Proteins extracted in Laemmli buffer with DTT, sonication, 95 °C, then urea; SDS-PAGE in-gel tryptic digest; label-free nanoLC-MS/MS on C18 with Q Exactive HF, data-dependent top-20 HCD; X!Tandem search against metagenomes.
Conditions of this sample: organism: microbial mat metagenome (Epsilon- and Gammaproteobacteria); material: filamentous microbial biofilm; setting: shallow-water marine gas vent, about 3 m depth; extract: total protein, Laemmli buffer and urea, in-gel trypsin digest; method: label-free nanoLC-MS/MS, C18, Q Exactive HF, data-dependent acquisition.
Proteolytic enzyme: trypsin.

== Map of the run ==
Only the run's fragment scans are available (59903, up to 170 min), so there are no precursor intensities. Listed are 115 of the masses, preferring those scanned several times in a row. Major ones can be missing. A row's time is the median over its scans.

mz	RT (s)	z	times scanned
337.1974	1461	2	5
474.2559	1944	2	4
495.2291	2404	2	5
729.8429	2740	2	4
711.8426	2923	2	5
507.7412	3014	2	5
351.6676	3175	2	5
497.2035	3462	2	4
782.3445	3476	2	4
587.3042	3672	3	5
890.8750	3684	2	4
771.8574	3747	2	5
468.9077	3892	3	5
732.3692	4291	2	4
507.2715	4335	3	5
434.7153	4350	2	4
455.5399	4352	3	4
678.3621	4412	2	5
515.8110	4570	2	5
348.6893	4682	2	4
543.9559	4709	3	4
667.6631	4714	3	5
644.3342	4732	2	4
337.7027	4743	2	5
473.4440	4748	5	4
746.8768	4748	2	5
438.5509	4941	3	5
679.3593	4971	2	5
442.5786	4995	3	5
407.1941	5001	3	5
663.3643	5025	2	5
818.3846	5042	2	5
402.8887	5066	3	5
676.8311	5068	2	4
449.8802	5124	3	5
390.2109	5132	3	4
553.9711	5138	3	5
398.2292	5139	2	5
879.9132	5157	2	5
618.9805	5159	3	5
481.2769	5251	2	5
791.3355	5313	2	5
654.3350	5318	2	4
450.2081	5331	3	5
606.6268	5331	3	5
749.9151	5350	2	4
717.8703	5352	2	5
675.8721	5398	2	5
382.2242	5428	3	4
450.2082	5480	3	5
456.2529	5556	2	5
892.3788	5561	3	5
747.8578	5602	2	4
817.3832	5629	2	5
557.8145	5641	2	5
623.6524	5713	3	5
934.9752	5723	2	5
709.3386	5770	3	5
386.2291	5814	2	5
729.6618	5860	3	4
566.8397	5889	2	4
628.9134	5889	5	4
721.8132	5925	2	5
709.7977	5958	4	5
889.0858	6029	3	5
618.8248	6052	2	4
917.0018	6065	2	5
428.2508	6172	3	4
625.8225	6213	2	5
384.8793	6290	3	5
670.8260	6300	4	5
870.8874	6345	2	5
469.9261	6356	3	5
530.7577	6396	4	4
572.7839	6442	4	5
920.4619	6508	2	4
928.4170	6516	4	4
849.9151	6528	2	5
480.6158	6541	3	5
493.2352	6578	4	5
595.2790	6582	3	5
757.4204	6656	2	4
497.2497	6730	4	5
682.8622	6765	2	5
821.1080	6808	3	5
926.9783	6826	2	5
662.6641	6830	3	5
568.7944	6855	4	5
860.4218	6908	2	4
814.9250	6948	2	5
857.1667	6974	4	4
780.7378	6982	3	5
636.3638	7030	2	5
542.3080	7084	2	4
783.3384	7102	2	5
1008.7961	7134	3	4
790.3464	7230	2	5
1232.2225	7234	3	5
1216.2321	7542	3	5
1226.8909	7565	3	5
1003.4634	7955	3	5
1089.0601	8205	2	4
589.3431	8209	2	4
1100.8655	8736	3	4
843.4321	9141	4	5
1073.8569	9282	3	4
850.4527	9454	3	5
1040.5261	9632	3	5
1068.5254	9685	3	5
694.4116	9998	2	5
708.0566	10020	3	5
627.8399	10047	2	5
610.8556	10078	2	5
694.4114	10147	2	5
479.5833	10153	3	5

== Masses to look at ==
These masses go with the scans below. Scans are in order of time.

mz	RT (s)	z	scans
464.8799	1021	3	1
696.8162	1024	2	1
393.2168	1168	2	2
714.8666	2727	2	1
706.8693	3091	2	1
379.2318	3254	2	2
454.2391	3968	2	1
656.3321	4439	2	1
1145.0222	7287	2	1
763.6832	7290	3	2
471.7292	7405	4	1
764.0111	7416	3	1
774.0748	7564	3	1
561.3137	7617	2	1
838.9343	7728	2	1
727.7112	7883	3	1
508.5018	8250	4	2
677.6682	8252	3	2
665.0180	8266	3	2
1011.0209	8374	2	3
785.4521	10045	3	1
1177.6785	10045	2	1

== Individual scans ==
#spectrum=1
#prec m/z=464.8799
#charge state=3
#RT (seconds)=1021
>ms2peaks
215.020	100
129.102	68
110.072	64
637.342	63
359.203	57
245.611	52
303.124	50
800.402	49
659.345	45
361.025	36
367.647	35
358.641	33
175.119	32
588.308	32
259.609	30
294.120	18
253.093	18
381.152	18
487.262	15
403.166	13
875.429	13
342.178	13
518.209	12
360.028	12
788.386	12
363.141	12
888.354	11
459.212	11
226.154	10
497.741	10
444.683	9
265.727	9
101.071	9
Candidates:
1. HDQHSEATQPSR, probability 99%
Marked peaks:
- 101.071: Imm-Q
- 110.072: Imm-H
- 175.119: y1
- 253.093: b2
- 259.609: b4^2+
- 294.120: b5-H2O^2+
- 303.124: b5^2+
- 342.178: y3-NH3
- 358.641: b6-H2O^2+
- 359.203: y3
- 363.141: b3-H2O
- 367.647: b6^2+
- 381.152: b3
- 403.166: b7^2+
- 444.683: b8-H2O^2+
- 487.262: y4
- 497.741: y9-H2O^2+
- 518.209: b4
- 588.308: y5
- 659.345: y6
- 788.386: y7
- 875.429: y8
- 888.354: b8-H2O

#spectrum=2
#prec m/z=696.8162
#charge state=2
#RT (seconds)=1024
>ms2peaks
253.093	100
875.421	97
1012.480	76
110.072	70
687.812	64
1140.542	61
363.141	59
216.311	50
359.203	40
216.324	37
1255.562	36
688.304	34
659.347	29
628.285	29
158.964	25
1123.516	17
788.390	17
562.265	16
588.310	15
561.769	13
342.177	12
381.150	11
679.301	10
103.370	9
The same neutral mass as scan 1, in a different charge state and at about the same time. Recurring here: scan 1's b2, b3, y3, y5, y6, y7 and y8.
Candidates:
1. HDQHSEATQPSR, probability 99%
Marked peaks:
- 110.072: Imm-H
- 253.093: b2
- 342.177: y3-NH3
- 359.203: y3
- 363.141: b3-H2O
- 381.150: b3
- 561.769: y10-H2O^2+
- 562.265: y10-NH3^2+
- 588.310: y5
- 628.285: y11^2+
- 659.347: y6
- 687.812: precursor-H2O^2+
- 688.304: precursor-NH3^2+
- 788.390: y7
- 875.421: y8
- 1012.480: y9
- 1123.516: y10-NH3
- 1140.542: y10
- 1255.562: y11

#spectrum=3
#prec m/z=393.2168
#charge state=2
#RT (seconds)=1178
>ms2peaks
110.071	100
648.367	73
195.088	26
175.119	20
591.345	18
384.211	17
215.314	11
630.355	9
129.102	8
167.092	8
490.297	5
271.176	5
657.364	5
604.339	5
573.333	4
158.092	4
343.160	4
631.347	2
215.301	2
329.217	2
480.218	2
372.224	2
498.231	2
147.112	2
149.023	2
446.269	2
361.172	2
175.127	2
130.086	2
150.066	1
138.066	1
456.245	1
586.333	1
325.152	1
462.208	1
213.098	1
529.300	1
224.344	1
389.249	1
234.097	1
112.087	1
Candidates:
1. HGTTTIR, probability 99%
Marked peaks:
- 110.071: Imm-H
- 112.087: Imm-R-NH3
- 158.092: y1-NH3
- 167.092: a2
- 175.119: y1
- 195.088: b2
- 271.176: y2-NH3
- 361.172: int. GTTT
- 372.224: y3-NH3
- 384.211: precursor-H2O^2+
- 389.249: y3
- 480.218: b5-H2O
- 490.297: y4
- 498.231: b5
- 573.333: y5-H2O
- 591.345: y5
- 630.355: y6-H2O
- 648.367: y6

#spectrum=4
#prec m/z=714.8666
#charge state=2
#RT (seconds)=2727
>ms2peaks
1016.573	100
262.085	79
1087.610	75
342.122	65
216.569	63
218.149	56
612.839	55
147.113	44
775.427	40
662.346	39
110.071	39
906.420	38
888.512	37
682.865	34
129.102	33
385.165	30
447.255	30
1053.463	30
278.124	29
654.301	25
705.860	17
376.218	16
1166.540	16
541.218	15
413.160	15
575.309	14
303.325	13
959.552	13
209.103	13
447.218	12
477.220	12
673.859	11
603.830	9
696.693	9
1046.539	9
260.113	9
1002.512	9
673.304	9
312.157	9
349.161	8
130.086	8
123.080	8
Candidates:
1. M[Oxidation]GHAGAIISGAAGTAK, probability 99%
Marked peaks:
- 110.071: Imm-H
- 129.102: y1-H2O
- 130.086: y1-NH3
- 147.113: y1
- 209.103: int. HA
- 218.149: y2
- 278.124: b3-CH4SO
- 342.122: b3
- 349.161: b4-CH4SO
- 376.218: y4
- 385.165: a4
- 413.160: b4
- 447.218: b10-H2O^2+
- 447.255: y5
- 477.220: b6-CH4SO
- 541.218: b6
- 575.309: y7
- 603.830: y14-H2O^2+
- 612.839: y14^2+
- 654.301: b7
- 662.346: y8
- 682.865: precursor-CH4SO^2+
- 705.860: precursor-H2O^2+
- 775.427: y9
- 888.512: y10
- 959.552: y11
- 1016.573: y12
- 1046.539: b13-CH4SO
- 1087.610: y13

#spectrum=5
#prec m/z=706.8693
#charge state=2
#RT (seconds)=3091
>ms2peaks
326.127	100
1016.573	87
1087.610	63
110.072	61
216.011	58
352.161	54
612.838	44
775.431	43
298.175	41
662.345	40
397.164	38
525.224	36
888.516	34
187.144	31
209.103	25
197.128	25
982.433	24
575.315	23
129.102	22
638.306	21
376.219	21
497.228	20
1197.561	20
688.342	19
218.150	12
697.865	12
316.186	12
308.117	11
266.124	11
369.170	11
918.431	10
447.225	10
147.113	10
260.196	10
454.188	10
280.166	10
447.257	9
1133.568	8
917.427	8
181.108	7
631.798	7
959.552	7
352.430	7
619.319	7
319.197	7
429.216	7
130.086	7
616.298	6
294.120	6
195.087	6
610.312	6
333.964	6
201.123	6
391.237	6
Against scan 4, this peptide measures about 15.99 Da lighter. The peaks in common include that scan's y7, y8, y9, y10, y11, y12, y13 and y14^2+. Shifted by that mass: scan 4's b3 to 326.127, b4 to 397.164, b6 to 525.224, b7 to 638.306.
Candidates:
1. MGHAGAIISGAAGTAK, probability 99%
Marked peaks:
- 110.072: Imm-H
- 129.102: y1-H2O
- 130.086: y1-NH3
- 147.113: y1
- 181.108: int. HA-CO
- 195.087: int. GH
- 201.123: y2-NH3
- 209.103: int. HA
- 218.150: y2
- 266.124: int. GHA
- 308.117: b3-H2O
- 319.197: y3
- 326.127: b3
- 369.170: a4
- 376.219: y4
- 397.164: b4
- 447.257: y5
- 454.188: b5
- 497.228: a6
- 525.224: b6
- 575.315: y7
- 610.312: a7
- 612.838: y14^2+
- 638.306: b7
- 662.345: y8
- 697.865: precursor-H2O^2+
- 775.431: y9
- 888.516: y10
- 959.552: y11
- 1016.573: y12
- 1087.610: y13

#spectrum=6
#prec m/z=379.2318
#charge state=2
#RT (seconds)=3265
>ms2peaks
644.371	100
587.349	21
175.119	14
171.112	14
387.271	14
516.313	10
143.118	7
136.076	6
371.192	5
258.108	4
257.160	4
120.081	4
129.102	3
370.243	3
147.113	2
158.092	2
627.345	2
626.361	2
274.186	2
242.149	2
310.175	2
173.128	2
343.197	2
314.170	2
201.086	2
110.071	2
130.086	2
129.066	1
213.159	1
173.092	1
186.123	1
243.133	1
Candidates:
1. IGAQ[Deamidated]LVR, probability 75%
2. LGAQ[Deamidated]LVR, probability 25%
The I/L forms fit the peaks equally well.
Marked peaks (top candidate):
- 129.066: int. GA
- 143.118: a2
- 158.092: y1-NH3
- 171.112: b2
- 173.092: int. AQ[Deamidated]-CO
- 175.119: y1
- 201.086: int. AQ[Deamidated]
- 213.159: int. LV
- 242.149: b3
- 243.133: int. Q[Deamidated]L
- 257.160: y2-NH3
- 258.108: int. GAQ[Deamidated]
- 274.186: y2
- 314.170: int. AQ[Deamidated]L
- 343.197: a4
- 370.243: y3-NH3
- 371.192: b4
- 387.271: y3
- 516.313: y4
- 587.349: y5
- 627.345: y6-NH3
- 644.371: y6

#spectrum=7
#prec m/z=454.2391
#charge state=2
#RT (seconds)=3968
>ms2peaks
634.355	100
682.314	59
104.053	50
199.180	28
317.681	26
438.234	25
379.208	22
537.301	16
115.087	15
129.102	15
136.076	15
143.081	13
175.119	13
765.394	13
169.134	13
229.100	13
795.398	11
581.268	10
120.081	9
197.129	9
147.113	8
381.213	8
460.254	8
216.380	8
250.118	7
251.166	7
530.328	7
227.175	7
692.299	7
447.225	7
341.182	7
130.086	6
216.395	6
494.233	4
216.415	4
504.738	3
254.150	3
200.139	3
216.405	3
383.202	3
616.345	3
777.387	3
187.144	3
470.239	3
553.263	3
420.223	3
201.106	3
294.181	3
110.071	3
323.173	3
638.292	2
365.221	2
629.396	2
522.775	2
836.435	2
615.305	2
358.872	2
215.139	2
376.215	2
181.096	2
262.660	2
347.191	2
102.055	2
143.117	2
Candidates:
1. AAMPVGSFK, probability 99%
Marked peaks:
- 104.053: Imm-M
- 115.087: a2
- 120.081: Imm-F
- 129.102: y1-H2O
- 130.086: y1-NH3
- 143.081: b2
- 147.113: y1
- 169.134: int. PV-CO
- 197.129: int. PV
- 201.106: int. MP-CO
- 229.100: int. MP
- 254.150: int. PVG
- 294.181: y2
- 317.681: y6^2+
- 341.182: int. PVGS
- 381.213: y3
- 383.202: y7^2+
- 420.223: y4-H2O
- 438.234: y4
- 470.239: b5
- 537.301: y5
- 616.345: y6-H2O
- 634.355: y6
- 765.394: y7
- 836.435: y8

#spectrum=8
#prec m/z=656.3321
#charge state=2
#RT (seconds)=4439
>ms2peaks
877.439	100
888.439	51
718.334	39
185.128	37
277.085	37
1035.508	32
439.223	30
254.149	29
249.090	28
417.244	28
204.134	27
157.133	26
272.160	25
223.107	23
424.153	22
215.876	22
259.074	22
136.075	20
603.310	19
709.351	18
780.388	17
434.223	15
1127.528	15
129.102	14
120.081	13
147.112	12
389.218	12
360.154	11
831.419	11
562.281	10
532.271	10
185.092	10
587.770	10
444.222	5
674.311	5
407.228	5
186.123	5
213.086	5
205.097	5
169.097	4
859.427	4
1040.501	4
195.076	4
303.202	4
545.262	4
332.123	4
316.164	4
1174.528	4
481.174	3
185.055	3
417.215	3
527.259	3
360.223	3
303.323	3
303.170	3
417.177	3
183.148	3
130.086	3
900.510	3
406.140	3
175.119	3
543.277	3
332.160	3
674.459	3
Candidates: unknown

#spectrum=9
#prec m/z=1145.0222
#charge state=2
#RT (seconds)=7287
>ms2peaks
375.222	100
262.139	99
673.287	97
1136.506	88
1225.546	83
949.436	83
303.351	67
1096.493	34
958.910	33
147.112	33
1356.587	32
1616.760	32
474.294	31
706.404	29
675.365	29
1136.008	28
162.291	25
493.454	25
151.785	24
Candidates:
1. TREGNDLYFEMEESNVLDK, probability 99%
Marked peaks:
- 147.112: y1
- 262.139: y2
- 375.222: y3
- 474.294: y4
- 673.287: b6
- 675.365: y6
- 949.436: b8
- 1136.008: precursor-H2O^2+
- 1136.506: precursor-NH3^2+
- 1225.546: b10
- 1356.587: b11
- 1616.760: y13

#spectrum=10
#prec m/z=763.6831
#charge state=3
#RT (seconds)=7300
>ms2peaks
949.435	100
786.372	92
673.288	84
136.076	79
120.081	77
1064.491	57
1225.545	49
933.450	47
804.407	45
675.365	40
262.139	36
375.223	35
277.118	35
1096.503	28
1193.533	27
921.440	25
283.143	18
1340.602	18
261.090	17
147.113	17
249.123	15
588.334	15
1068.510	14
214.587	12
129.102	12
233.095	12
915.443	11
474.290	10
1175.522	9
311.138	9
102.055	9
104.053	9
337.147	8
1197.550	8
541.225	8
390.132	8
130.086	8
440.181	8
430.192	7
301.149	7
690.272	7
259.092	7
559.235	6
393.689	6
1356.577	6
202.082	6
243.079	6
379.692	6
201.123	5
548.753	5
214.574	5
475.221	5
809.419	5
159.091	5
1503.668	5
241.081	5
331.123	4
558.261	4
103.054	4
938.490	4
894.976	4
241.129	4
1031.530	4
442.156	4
Same neutral mass as scan 9, at another charge and at about the same time. Shared peaks include that scan's b8, b10, b11, y1, y2, y3, y4 and y6.
Candidates:
1. TREGNDLYFEMEESNVLDK, probability 99%
Marked peaks:
- 102.055: Imm-E
- 104.053: Imm-M
- 120.081: Imm-F
- 129.102: y1-H2O
- 130.086: y1-NH3
- 136.076: Imm-Y
- 147.113: y1
- 202.082: int. SN
- 233.095: int. EM-CO
- 241.081: int. EE-H2O
- 241.129: b2-NH3
- 243.079: int. EM-H2O
- 249.123: int. FE-CO
- 259.092: int. EE
- 261.090: int. EM
- 262.139: y2
- 277.118: int. FE
- 283.143: int. YF-CO
- 301.149: int. SNV
- 311.138: int. YF
- 331.123: int. ESN
- 337.147: b6^2+
- 375.223: y3
- 390.132: int. EME
- 393.689: b7^2+
- 430.192: int. ESNV
- 440.181: int. YFE
- 474.290: y4
- 475.221: b8^2+
- 548.753: b9^2+
- 558.261: b5
- 588.334: y5
- 673.288: b6
- 675.365: y6
- 786.372: b7
- 804.407: y7
- 915.443: y8-H2O
- 921.440: a8
- 933.450: y8
- 949.435: b8
- 1064.491: y9
- 1068.510: a9
- 1096.503: b9
- 1175.522: y10-H2O
- 1193.533: y10
- 1197.550: a10
- 1225.545: b10
- 1340.602: y11
- 1356.577: b11
- 1503.668: y12

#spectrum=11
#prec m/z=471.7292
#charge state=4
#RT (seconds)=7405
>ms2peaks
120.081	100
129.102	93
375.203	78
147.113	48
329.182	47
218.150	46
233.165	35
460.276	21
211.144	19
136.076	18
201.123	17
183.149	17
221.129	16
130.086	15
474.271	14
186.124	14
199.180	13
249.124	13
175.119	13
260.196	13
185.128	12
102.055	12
Candidates: no reliable match

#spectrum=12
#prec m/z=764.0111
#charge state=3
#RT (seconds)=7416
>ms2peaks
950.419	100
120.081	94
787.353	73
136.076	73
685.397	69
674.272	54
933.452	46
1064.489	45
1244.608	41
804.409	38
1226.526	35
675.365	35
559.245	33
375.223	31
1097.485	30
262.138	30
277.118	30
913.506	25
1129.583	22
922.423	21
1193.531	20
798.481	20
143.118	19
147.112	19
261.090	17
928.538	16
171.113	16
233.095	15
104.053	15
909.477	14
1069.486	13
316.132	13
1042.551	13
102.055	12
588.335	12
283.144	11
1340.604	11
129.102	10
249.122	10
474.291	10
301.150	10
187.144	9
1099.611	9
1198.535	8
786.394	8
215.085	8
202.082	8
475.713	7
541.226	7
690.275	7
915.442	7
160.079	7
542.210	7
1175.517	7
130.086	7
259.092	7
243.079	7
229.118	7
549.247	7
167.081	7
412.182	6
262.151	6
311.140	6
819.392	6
Compared with scan 9, this peptide measures about 0.98 Da heavier. Recurring here: scan 9's y1, y2, y3, y4 and y6. Shifted by that mass: that scan's b6 to 674.272, b8 to 950.419, b10 to 1226.526.
Candidates:
1. TREGN[Deamidated]DLYFEMEESNVLDK, probability 95%
Marked peaks:
- 102.055: Imm-E
- 104.053: Imm-M
- 120.081: Imm-F
- 129.102: y1-H2O
- 130.086: y1-NH3
- 136.076: Imm-Y
- 147.112: y1
- 202.082: int. SN
- 229.118: int. DL
- 233.095: int. EM-CO
- 243.079: int. EM-H2O
- 249.122: int. FE-CO
- 259.092: int. EE
- 261.090: int. EM
- 262.138: y2
- 277.118: int. FE
- 283.144: int. YF-CO
- 301.150: int. SNV
- 311.140: int. YF
- 375.223: y3
- 474.291: y4
- 475.713: b8^2+
- 549.247: b9^2+
- 559.245: b5
- 588.335: y5
- 674.272: b6
- 675.365: y6
- 786.394: y7-H2O
- 787.353: b7
- 804.409: y7
- 915.442: y8-H2O
- 922.423: a8
- 933.452: y8
- 950.419: b8
- 1064.489: y9
- 1069.486: a9
- 1097.485: b9
- 1175.517: y10-H2O
- 1193.531: y10
- 1198.535: a10
- 1226.526: b10
- 1340.604: y11

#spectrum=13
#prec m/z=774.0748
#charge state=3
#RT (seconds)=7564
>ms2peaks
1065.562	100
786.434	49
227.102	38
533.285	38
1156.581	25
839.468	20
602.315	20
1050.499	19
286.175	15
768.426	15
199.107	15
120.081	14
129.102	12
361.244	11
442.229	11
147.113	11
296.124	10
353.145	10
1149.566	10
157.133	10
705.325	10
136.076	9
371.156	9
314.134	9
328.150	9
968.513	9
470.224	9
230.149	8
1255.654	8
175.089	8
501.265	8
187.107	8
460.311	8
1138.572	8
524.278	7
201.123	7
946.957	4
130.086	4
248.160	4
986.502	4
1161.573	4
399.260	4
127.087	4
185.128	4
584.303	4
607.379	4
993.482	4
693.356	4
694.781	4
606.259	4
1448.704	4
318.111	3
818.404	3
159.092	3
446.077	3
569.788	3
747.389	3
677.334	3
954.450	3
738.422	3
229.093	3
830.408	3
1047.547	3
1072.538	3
Candidates:
1. ALTKGESVPESGVPETMFVLTK, probability 50%
2. AITKGESVPESGVPETMFVLTK, probability 50%
The I/L forms fit the peaks equally well.
Marked peaks (top candidate):
- 120.081: Imm-F
- 129.102: y1-H2O
- 130.086: y1-NH3
- 147.113: y1
- 157.133: a2
- 185.128: b2
- 199.107: int. PE-CO
- 227.102: int. PE
- 230.149: y2-H2O
- 248.160: y2
- 286.175: b3
- 296.124: int. PES-H2O
- 314.134: int. PES
- 328.150: int. PET
- 361.244: y3
- 371.156: int. PESG
- 460.311: y4
- 470.224: int. PESGV
- 524.278: y9-H2O^2+
- 533.285: y9^2+
- 569.788: b12-H2O^2+
- 606.259: int. PETMF
- 607.379: y5
- 705.325: int. PETMFV
- 738.422: y6
- 768.426: b8-H2O
- 786.434: b8
- 839.468: y7
- 968.513: y8
- 1047.547: y9-H2O
- 1065.562: y9
- 1138.572: b12-H2O
- 1156.581: b12
- 1255.654: b13
Likely co-fragmented peptide: SVVIVGGGWGGLTM[Oxidation]AK, charge 2, m/z 774.42; its peaks: b2 187.107, b4 399.260, y7 693.356, y10 993.482, y11 1050.499, y12 1149.566

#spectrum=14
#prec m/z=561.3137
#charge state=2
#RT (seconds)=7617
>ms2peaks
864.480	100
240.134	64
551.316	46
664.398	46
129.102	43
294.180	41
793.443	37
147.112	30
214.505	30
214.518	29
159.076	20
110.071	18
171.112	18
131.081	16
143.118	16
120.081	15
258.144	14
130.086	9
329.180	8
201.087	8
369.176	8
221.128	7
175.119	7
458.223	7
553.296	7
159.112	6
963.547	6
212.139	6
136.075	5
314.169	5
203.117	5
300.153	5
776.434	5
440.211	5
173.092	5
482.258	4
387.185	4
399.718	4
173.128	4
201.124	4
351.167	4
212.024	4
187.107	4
Candidates:
1. ASVAELGSIFK, probability 99%
Marked peaks:
- 120.081: Imm-F
- 129.102: y1-H2O
- 130.086: y1-NH3
- 131.081: a2
- 143.118: int. VA-CO
- 147.112: y1
- 159.076: b2
- 159.112: int. SV-CO
- 171.112: int. VA
- 173.092: int. AE-CO
- 173.128: int. SI-CO
- 187.107: int. SV
- 201.087: int. AE
- 201.124: int. SI
- 240.134: b3-H2O
- 258.144: b3
- 294.180: y2
- 300.153: int. VAE
- 314.169: int. AEL
- 329.180: b4
- 387.185: int. SVAE
- 440.211: b5-H2O
- 458.223: b5
- 551.316: y5
- 553.296: b6-H2O
- 664.398: y6
- 793.443: y7
- 864.480: y8
- 963.547: y9

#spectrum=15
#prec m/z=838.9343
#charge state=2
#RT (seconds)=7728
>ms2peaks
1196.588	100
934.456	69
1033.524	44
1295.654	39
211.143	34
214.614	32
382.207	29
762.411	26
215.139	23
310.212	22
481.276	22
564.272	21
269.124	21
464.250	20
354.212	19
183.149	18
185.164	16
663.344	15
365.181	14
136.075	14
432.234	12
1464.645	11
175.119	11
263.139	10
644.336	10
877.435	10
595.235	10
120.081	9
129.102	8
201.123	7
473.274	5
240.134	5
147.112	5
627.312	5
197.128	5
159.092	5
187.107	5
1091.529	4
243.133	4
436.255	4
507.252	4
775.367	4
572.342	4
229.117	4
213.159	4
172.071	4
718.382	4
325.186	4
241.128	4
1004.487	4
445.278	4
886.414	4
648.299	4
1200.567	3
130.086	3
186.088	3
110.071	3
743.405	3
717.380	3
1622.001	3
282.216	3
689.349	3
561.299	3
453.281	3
Candidates:
1. GNPLVYVGDVVGTGSSR, probability 98%
Marked peaks:
- 136.075: Imm-Y
- 172.071: b2
- 175.119: y1
- 183.149: int. PL-CO
- 185.164: int. LV-CO
- 211.143: int. PL
- 213.159: int. LV
- 241.128: a3
- 263.139: int. VY
- 269.124: b3
- 310.212: int. PLV
- 325.186: int. NPL
- 354.212: a4
- 365.181: b4-NH3
- 382.207: b4
- 453.281: a5
- 464.250: b5-NH3
- 473.274: int. PLVY
- 481.276: b5
- 507.252: y5
- 564.272: y6
- 572.342: int. PLVYV
- 627.312: b6-NH3
- 644.336: b6
- 663.344: y7
- 743.405: b7
- 762.411: y8
- 877.435: y9
- 934.456: y10
- 1033.524: y11
- 1196.588: y12
- 1295.654: y13

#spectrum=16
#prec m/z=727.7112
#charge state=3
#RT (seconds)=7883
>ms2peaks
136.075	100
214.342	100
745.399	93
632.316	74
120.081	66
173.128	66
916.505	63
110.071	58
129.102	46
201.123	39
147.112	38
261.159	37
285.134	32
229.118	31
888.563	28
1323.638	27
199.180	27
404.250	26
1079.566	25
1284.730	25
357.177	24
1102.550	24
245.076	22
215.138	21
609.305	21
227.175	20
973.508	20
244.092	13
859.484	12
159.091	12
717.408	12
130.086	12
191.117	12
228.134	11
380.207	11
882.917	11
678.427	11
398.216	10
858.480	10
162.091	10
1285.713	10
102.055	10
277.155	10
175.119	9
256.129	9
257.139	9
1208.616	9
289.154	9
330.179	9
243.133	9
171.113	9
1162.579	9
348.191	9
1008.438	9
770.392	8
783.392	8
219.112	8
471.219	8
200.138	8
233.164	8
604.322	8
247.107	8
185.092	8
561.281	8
Candidates: no peptide assigned

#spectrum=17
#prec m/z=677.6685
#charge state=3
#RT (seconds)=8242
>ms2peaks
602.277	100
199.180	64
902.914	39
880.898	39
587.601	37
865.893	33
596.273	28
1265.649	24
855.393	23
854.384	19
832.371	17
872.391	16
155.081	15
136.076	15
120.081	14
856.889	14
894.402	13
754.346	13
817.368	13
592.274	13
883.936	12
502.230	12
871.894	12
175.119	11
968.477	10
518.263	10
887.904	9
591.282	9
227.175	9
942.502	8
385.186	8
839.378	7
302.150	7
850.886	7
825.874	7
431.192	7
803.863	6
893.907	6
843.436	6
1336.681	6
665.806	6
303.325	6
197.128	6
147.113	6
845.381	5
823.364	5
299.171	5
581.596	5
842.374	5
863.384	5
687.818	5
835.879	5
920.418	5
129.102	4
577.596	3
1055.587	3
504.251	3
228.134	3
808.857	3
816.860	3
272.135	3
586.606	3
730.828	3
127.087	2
Candidates:
1. LIPGFEAPSILTYSSQNR, carrying a calcium ion in place of two protons (+37.947 Da) at an undetermined site, probability 90%
Marked peaks:
- 120.081: Imm-F
- 136.076: Imm-Y
- 175.119: y1
- 199.180: a2
- 227.175: b2
- 272.135: y2-NH3
- 302.150: int. PGF
- 504.251: y4
- 591.282: y5
- 602.277: y16^3+
- 754.346: y6
- 816.860: y14-H2O^2+
- 817.368: y14-NH3^2+
- 825.874: y14^2+
- 845.381: b8-H2O
- 854.384: y15^2+
- 855.393: y7
- 893.907: y16-H2O^2+
- 894.402: y16-NH3^2+
- 902.914: y16^2+
- 968.477: y8
- 1265.649: y11
- 1336.681: y12

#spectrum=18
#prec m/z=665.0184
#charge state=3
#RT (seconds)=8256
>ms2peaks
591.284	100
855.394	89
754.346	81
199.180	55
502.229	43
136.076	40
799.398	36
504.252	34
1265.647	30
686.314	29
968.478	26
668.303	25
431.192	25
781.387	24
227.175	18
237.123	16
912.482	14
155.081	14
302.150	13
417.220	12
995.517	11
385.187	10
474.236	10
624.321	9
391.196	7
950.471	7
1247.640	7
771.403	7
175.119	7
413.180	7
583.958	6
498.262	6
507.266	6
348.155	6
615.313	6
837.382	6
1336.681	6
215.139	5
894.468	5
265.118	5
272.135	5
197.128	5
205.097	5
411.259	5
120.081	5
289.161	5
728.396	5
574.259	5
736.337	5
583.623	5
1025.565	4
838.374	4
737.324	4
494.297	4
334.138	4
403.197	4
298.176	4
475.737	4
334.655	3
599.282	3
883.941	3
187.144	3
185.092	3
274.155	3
Compared with scan 17, this peptide measures about 37.95 Da lighter. Recurring here: that scan's y1, y4, y5, y6, y7, y8, y11 and y12. Moved by the same mass, divided by the ion's charge: that scan's y16^2+ to 883.941.
Candidates:
1. LIPGFEAPSILTYSSQNR, probability 99%
Marked peaks:
- 120.081: Imm-F
- 136.076: Imm-Y
- 155.081: int. PG
- 175.119: y1
- 185.092: int. PS
- 187.144: int. LT-CO
- 197.128: int. LT-H2O
- 199.180: a2
- 205.097: int. GF
- 215.139: int. LT
- 227.175: b2
- 237.123: int. TY-CO
- 265.118: int. TY
- 272.135: y2-NH3
- 289.161: y2
- 298.176: int. PSI
- 302.150: int. PGF
- 334.138: int. GFE
- 348.155: int. FEA
- 411.259: int. PSIL
- 417.220: y3
- 431.192: int. PGFE
- 475.737: y8-H2O^2+
- 502.229: int. PGFEA
- 504.252: y4
- 574.259: y5-NH3
- 591.284: y5
- 599.282: int. PGFEAP
- 624.321: y11-H2O^2+
- 728.396: b7
- 736.337: y6-H2O
- 737.324: y6-NH3
- 754.346: y6
- 837.382: y7-H2O
- 838.374: y7-NH3
- 855.394: y7
- 883.941: y16^2+
- 894.468: b9-H2O
- 912.482: b9
- 950.471: y8-H2O
- 968.478: y8
- 1025.565: b10
- 1247.640: y11-H2O
- 1265.647: y11
- 1336.681: y12

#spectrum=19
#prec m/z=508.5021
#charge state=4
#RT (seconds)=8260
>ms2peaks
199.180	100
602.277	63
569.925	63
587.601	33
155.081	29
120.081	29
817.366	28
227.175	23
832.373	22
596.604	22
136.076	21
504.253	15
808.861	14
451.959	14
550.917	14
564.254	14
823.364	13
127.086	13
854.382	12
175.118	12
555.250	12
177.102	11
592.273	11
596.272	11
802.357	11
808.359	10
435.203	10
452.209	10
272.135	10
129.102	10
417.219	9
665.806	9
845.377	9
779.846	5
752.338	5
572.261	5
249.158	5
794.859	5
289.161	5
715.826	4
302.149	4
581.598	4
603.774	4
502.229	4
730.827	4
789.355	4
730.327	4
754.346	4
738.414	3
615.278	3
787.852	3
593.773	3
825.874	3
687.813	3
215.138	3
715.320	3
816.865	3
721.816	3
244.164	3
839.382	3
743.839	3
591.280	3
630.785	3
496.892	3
Same neutral mass and time as scan 17, whose b2, y4, y5, y6, y14^2+, y15^2+ and y16^3+ are here too. So this is probably the same peptide, though this scan can't settle it alone.
Candidates: no reliable match

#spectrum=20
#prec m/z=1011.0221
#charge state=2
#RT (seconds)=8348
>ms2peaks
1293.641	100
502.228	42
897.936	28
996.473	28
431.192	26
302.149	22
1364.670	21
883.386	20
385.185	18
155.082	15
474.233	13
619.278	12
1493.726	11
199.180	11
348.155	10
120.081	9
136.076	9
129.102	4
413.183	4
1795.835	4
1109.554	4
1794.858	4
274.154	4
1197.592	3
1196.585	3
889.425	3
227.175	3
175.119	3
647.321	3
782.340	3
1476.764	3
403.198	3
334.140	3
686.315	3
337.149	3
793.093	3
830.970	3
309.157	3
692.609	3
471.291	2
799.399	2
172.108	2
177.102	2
Candidates:
1. LIPGFEAPSILTYSS[Formyl]QNR, probability 45%
2. LIPGFEAPSILTYS[Formyl]SQNR, probability 45%
The doubt is over which residue is modified.
Marked peaks (top candidate):
- 120.081: Imm-F
- 136.076: Imm-Y
- 155.082: int. PG
- 175.119: y1
- 199.180: a2
- 227.175: b2
- 302.149: int. PGF
- 334.140: int. GFE
- 348.155: int. FEA
- 431.192: int. PGFE
- 502.228: int. PGFEA
- 619.278: y5
- 647.321: y11^2+
- 782.340: y6
- 883.386: y7
- 889.425: y16-NH3^2+
- 897.936: y16^2+
- 996.473: y8
- 1109.554: y9
- 1196.585: y10
- 1197.592: y10 13C
- 1293.641: y11
- 1364.670: y12
- 1493.726: y13
- 1794.858: y16

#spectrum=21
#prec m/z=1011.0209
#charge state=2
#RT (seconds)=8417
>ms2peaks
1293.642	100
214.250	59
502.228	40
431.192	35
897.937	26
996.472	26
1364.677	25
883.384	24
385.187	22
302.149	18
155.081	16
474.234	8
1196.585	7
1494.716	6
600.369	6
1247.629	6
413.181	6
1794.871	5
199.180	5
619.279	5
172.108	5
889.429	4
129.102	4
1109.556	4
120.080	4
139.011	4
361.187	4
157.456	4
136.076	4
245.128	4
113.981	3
Candidates:
1. LIPGFEAPSILTYSS[Formyl]QNR, probability 20%
2. LIPGFEAPSILTYS[Formyl]SQNR, probability 20%
3. something unlisted, probability 60%
The doubt is over which residue is modified.
Marked peaks (top candidate):
- 120.080: Imm-F
- 136.076: Imm-Y
- 155.081: int. PG
- 199.180: a2
- 302.149: int. PGF
- 431.192: int. PGFE
- 502.228: int. PGFEA
- 619.279: y5
- 883.384: y7
- 889.429: y16-NH3^2+
- 897.937: y16^2+
- 996.472: y8
- 1109.556: y9
- 1196.585: y10
- 1293.642: y11
- 1364.677: y12
- 1794.871: y16

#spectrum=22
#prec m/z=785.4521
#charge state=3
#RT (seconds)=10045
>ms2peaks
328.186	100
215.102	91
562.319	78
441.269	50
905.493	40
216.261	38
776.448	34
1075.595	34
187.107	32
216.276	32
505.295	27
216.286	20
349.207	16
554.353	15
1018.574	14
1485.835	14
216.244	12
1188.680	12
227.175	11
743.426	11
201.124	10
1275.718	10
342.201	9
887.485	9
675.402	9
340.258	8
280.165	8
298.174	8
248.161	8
Candidates:
1. DVLLLDVTPLSLGIETLGGVTTK, probability 99%
Marked peaks:
- 187.107: a2
- 201.124: int. VT
- 215.102: b2
- 227.175: int. LL
- 248.161: y2
- 280.165: int. VTP-H2O
- 298.174: int. VTP
- 328.186: b3
- 340.258: int. LLL
- 342.201: int. LLD
- 349.207: y3
- 441.269: b4
- 505.295: y5
- 554.353: b5
- 562.319: y6
- 675.402: y7
- 743.426: y15^2+
- 776.448: y8
- 887.485: y9-H2O
- 905.493: y9
- 1018.574: y10
- 1075.595: y11
- 1188.680: y12
- 1275.718: y13
- 1485.835: y15

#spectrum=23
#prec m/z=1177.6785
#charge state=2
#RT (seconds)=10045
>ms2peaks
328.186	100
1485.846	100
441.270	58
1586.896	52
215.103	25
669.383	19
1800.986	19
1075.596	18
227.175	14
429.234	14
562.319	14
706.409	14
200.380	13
Same neutral mass as scan 22, in a different charge state and at about the same time. Shared peaks include that scan's b2, b3, b4, y6, y11 and y15.
Candidates:
1. DVLLLDVTPLSLGIETLGGVTTK, probability 90%
Marked peaks:
- 215.103: b2
- 227.175: int. LL
- 328.186: b3
- 429.234: int. LDVT
- 441.270: b4
- 562.319: y6
- 669.383: b6
- 1075.596: y11
- 1485.846: y15
- 1586.896: y16
- 1800.986: y18

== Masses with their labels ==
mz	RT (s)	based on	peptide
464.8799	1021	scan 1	HDQHSEATQPSR
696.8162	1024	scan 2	HDQHSEATQPSR
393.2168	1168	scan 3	HGTTTIR
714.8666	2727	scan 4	M[Oxidation]GHAGAIISGAAGTAK
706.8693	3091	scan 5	MGHAGAIISGAAGTAK
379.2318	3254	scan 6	IGAQ[Deamidated]LVR (I or L uncertain)
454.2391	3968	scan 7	AAMPVGSFK
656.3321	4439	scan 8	unknown
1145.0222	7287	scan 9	TREGNDLYFEMEESNVLDK
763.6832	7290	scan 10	TREGNDLYFEMEESNVLDK
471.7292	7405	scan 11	unknown
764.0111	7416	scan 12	TREGN[Deamidated]DLYFEMEESNVLDK
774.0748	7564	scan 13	ALTKGESVPESGVPETMFVLTK (I or L uncertain)
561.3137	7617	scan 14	ASVAELGSIFK
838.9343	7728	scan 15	GNPLVYVGDVVGTGSSR
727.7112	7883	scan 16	unknown
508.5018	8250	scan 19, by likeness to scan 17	LIPGFEAPSILTYSSQNR + a calcium ion in place of two protons (+37.947 Da) (site open)
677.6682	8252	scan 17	LIPGFEAPSILTYSSQNR, carrying a calcium ion in place of two protons (+37.947 Da) at an undetermined site
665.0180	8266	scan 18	LIPGFEAPSILTYSSQNR
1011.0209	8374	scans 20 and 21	LIPGFEAPSILTYSS[Formyl]QNR (site uncertain)
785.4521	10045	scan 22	DVLLLDVTPLSLGIETLGGVTTK
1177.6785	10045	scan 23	DVLLLDVTPLSLGIETLGGVTTK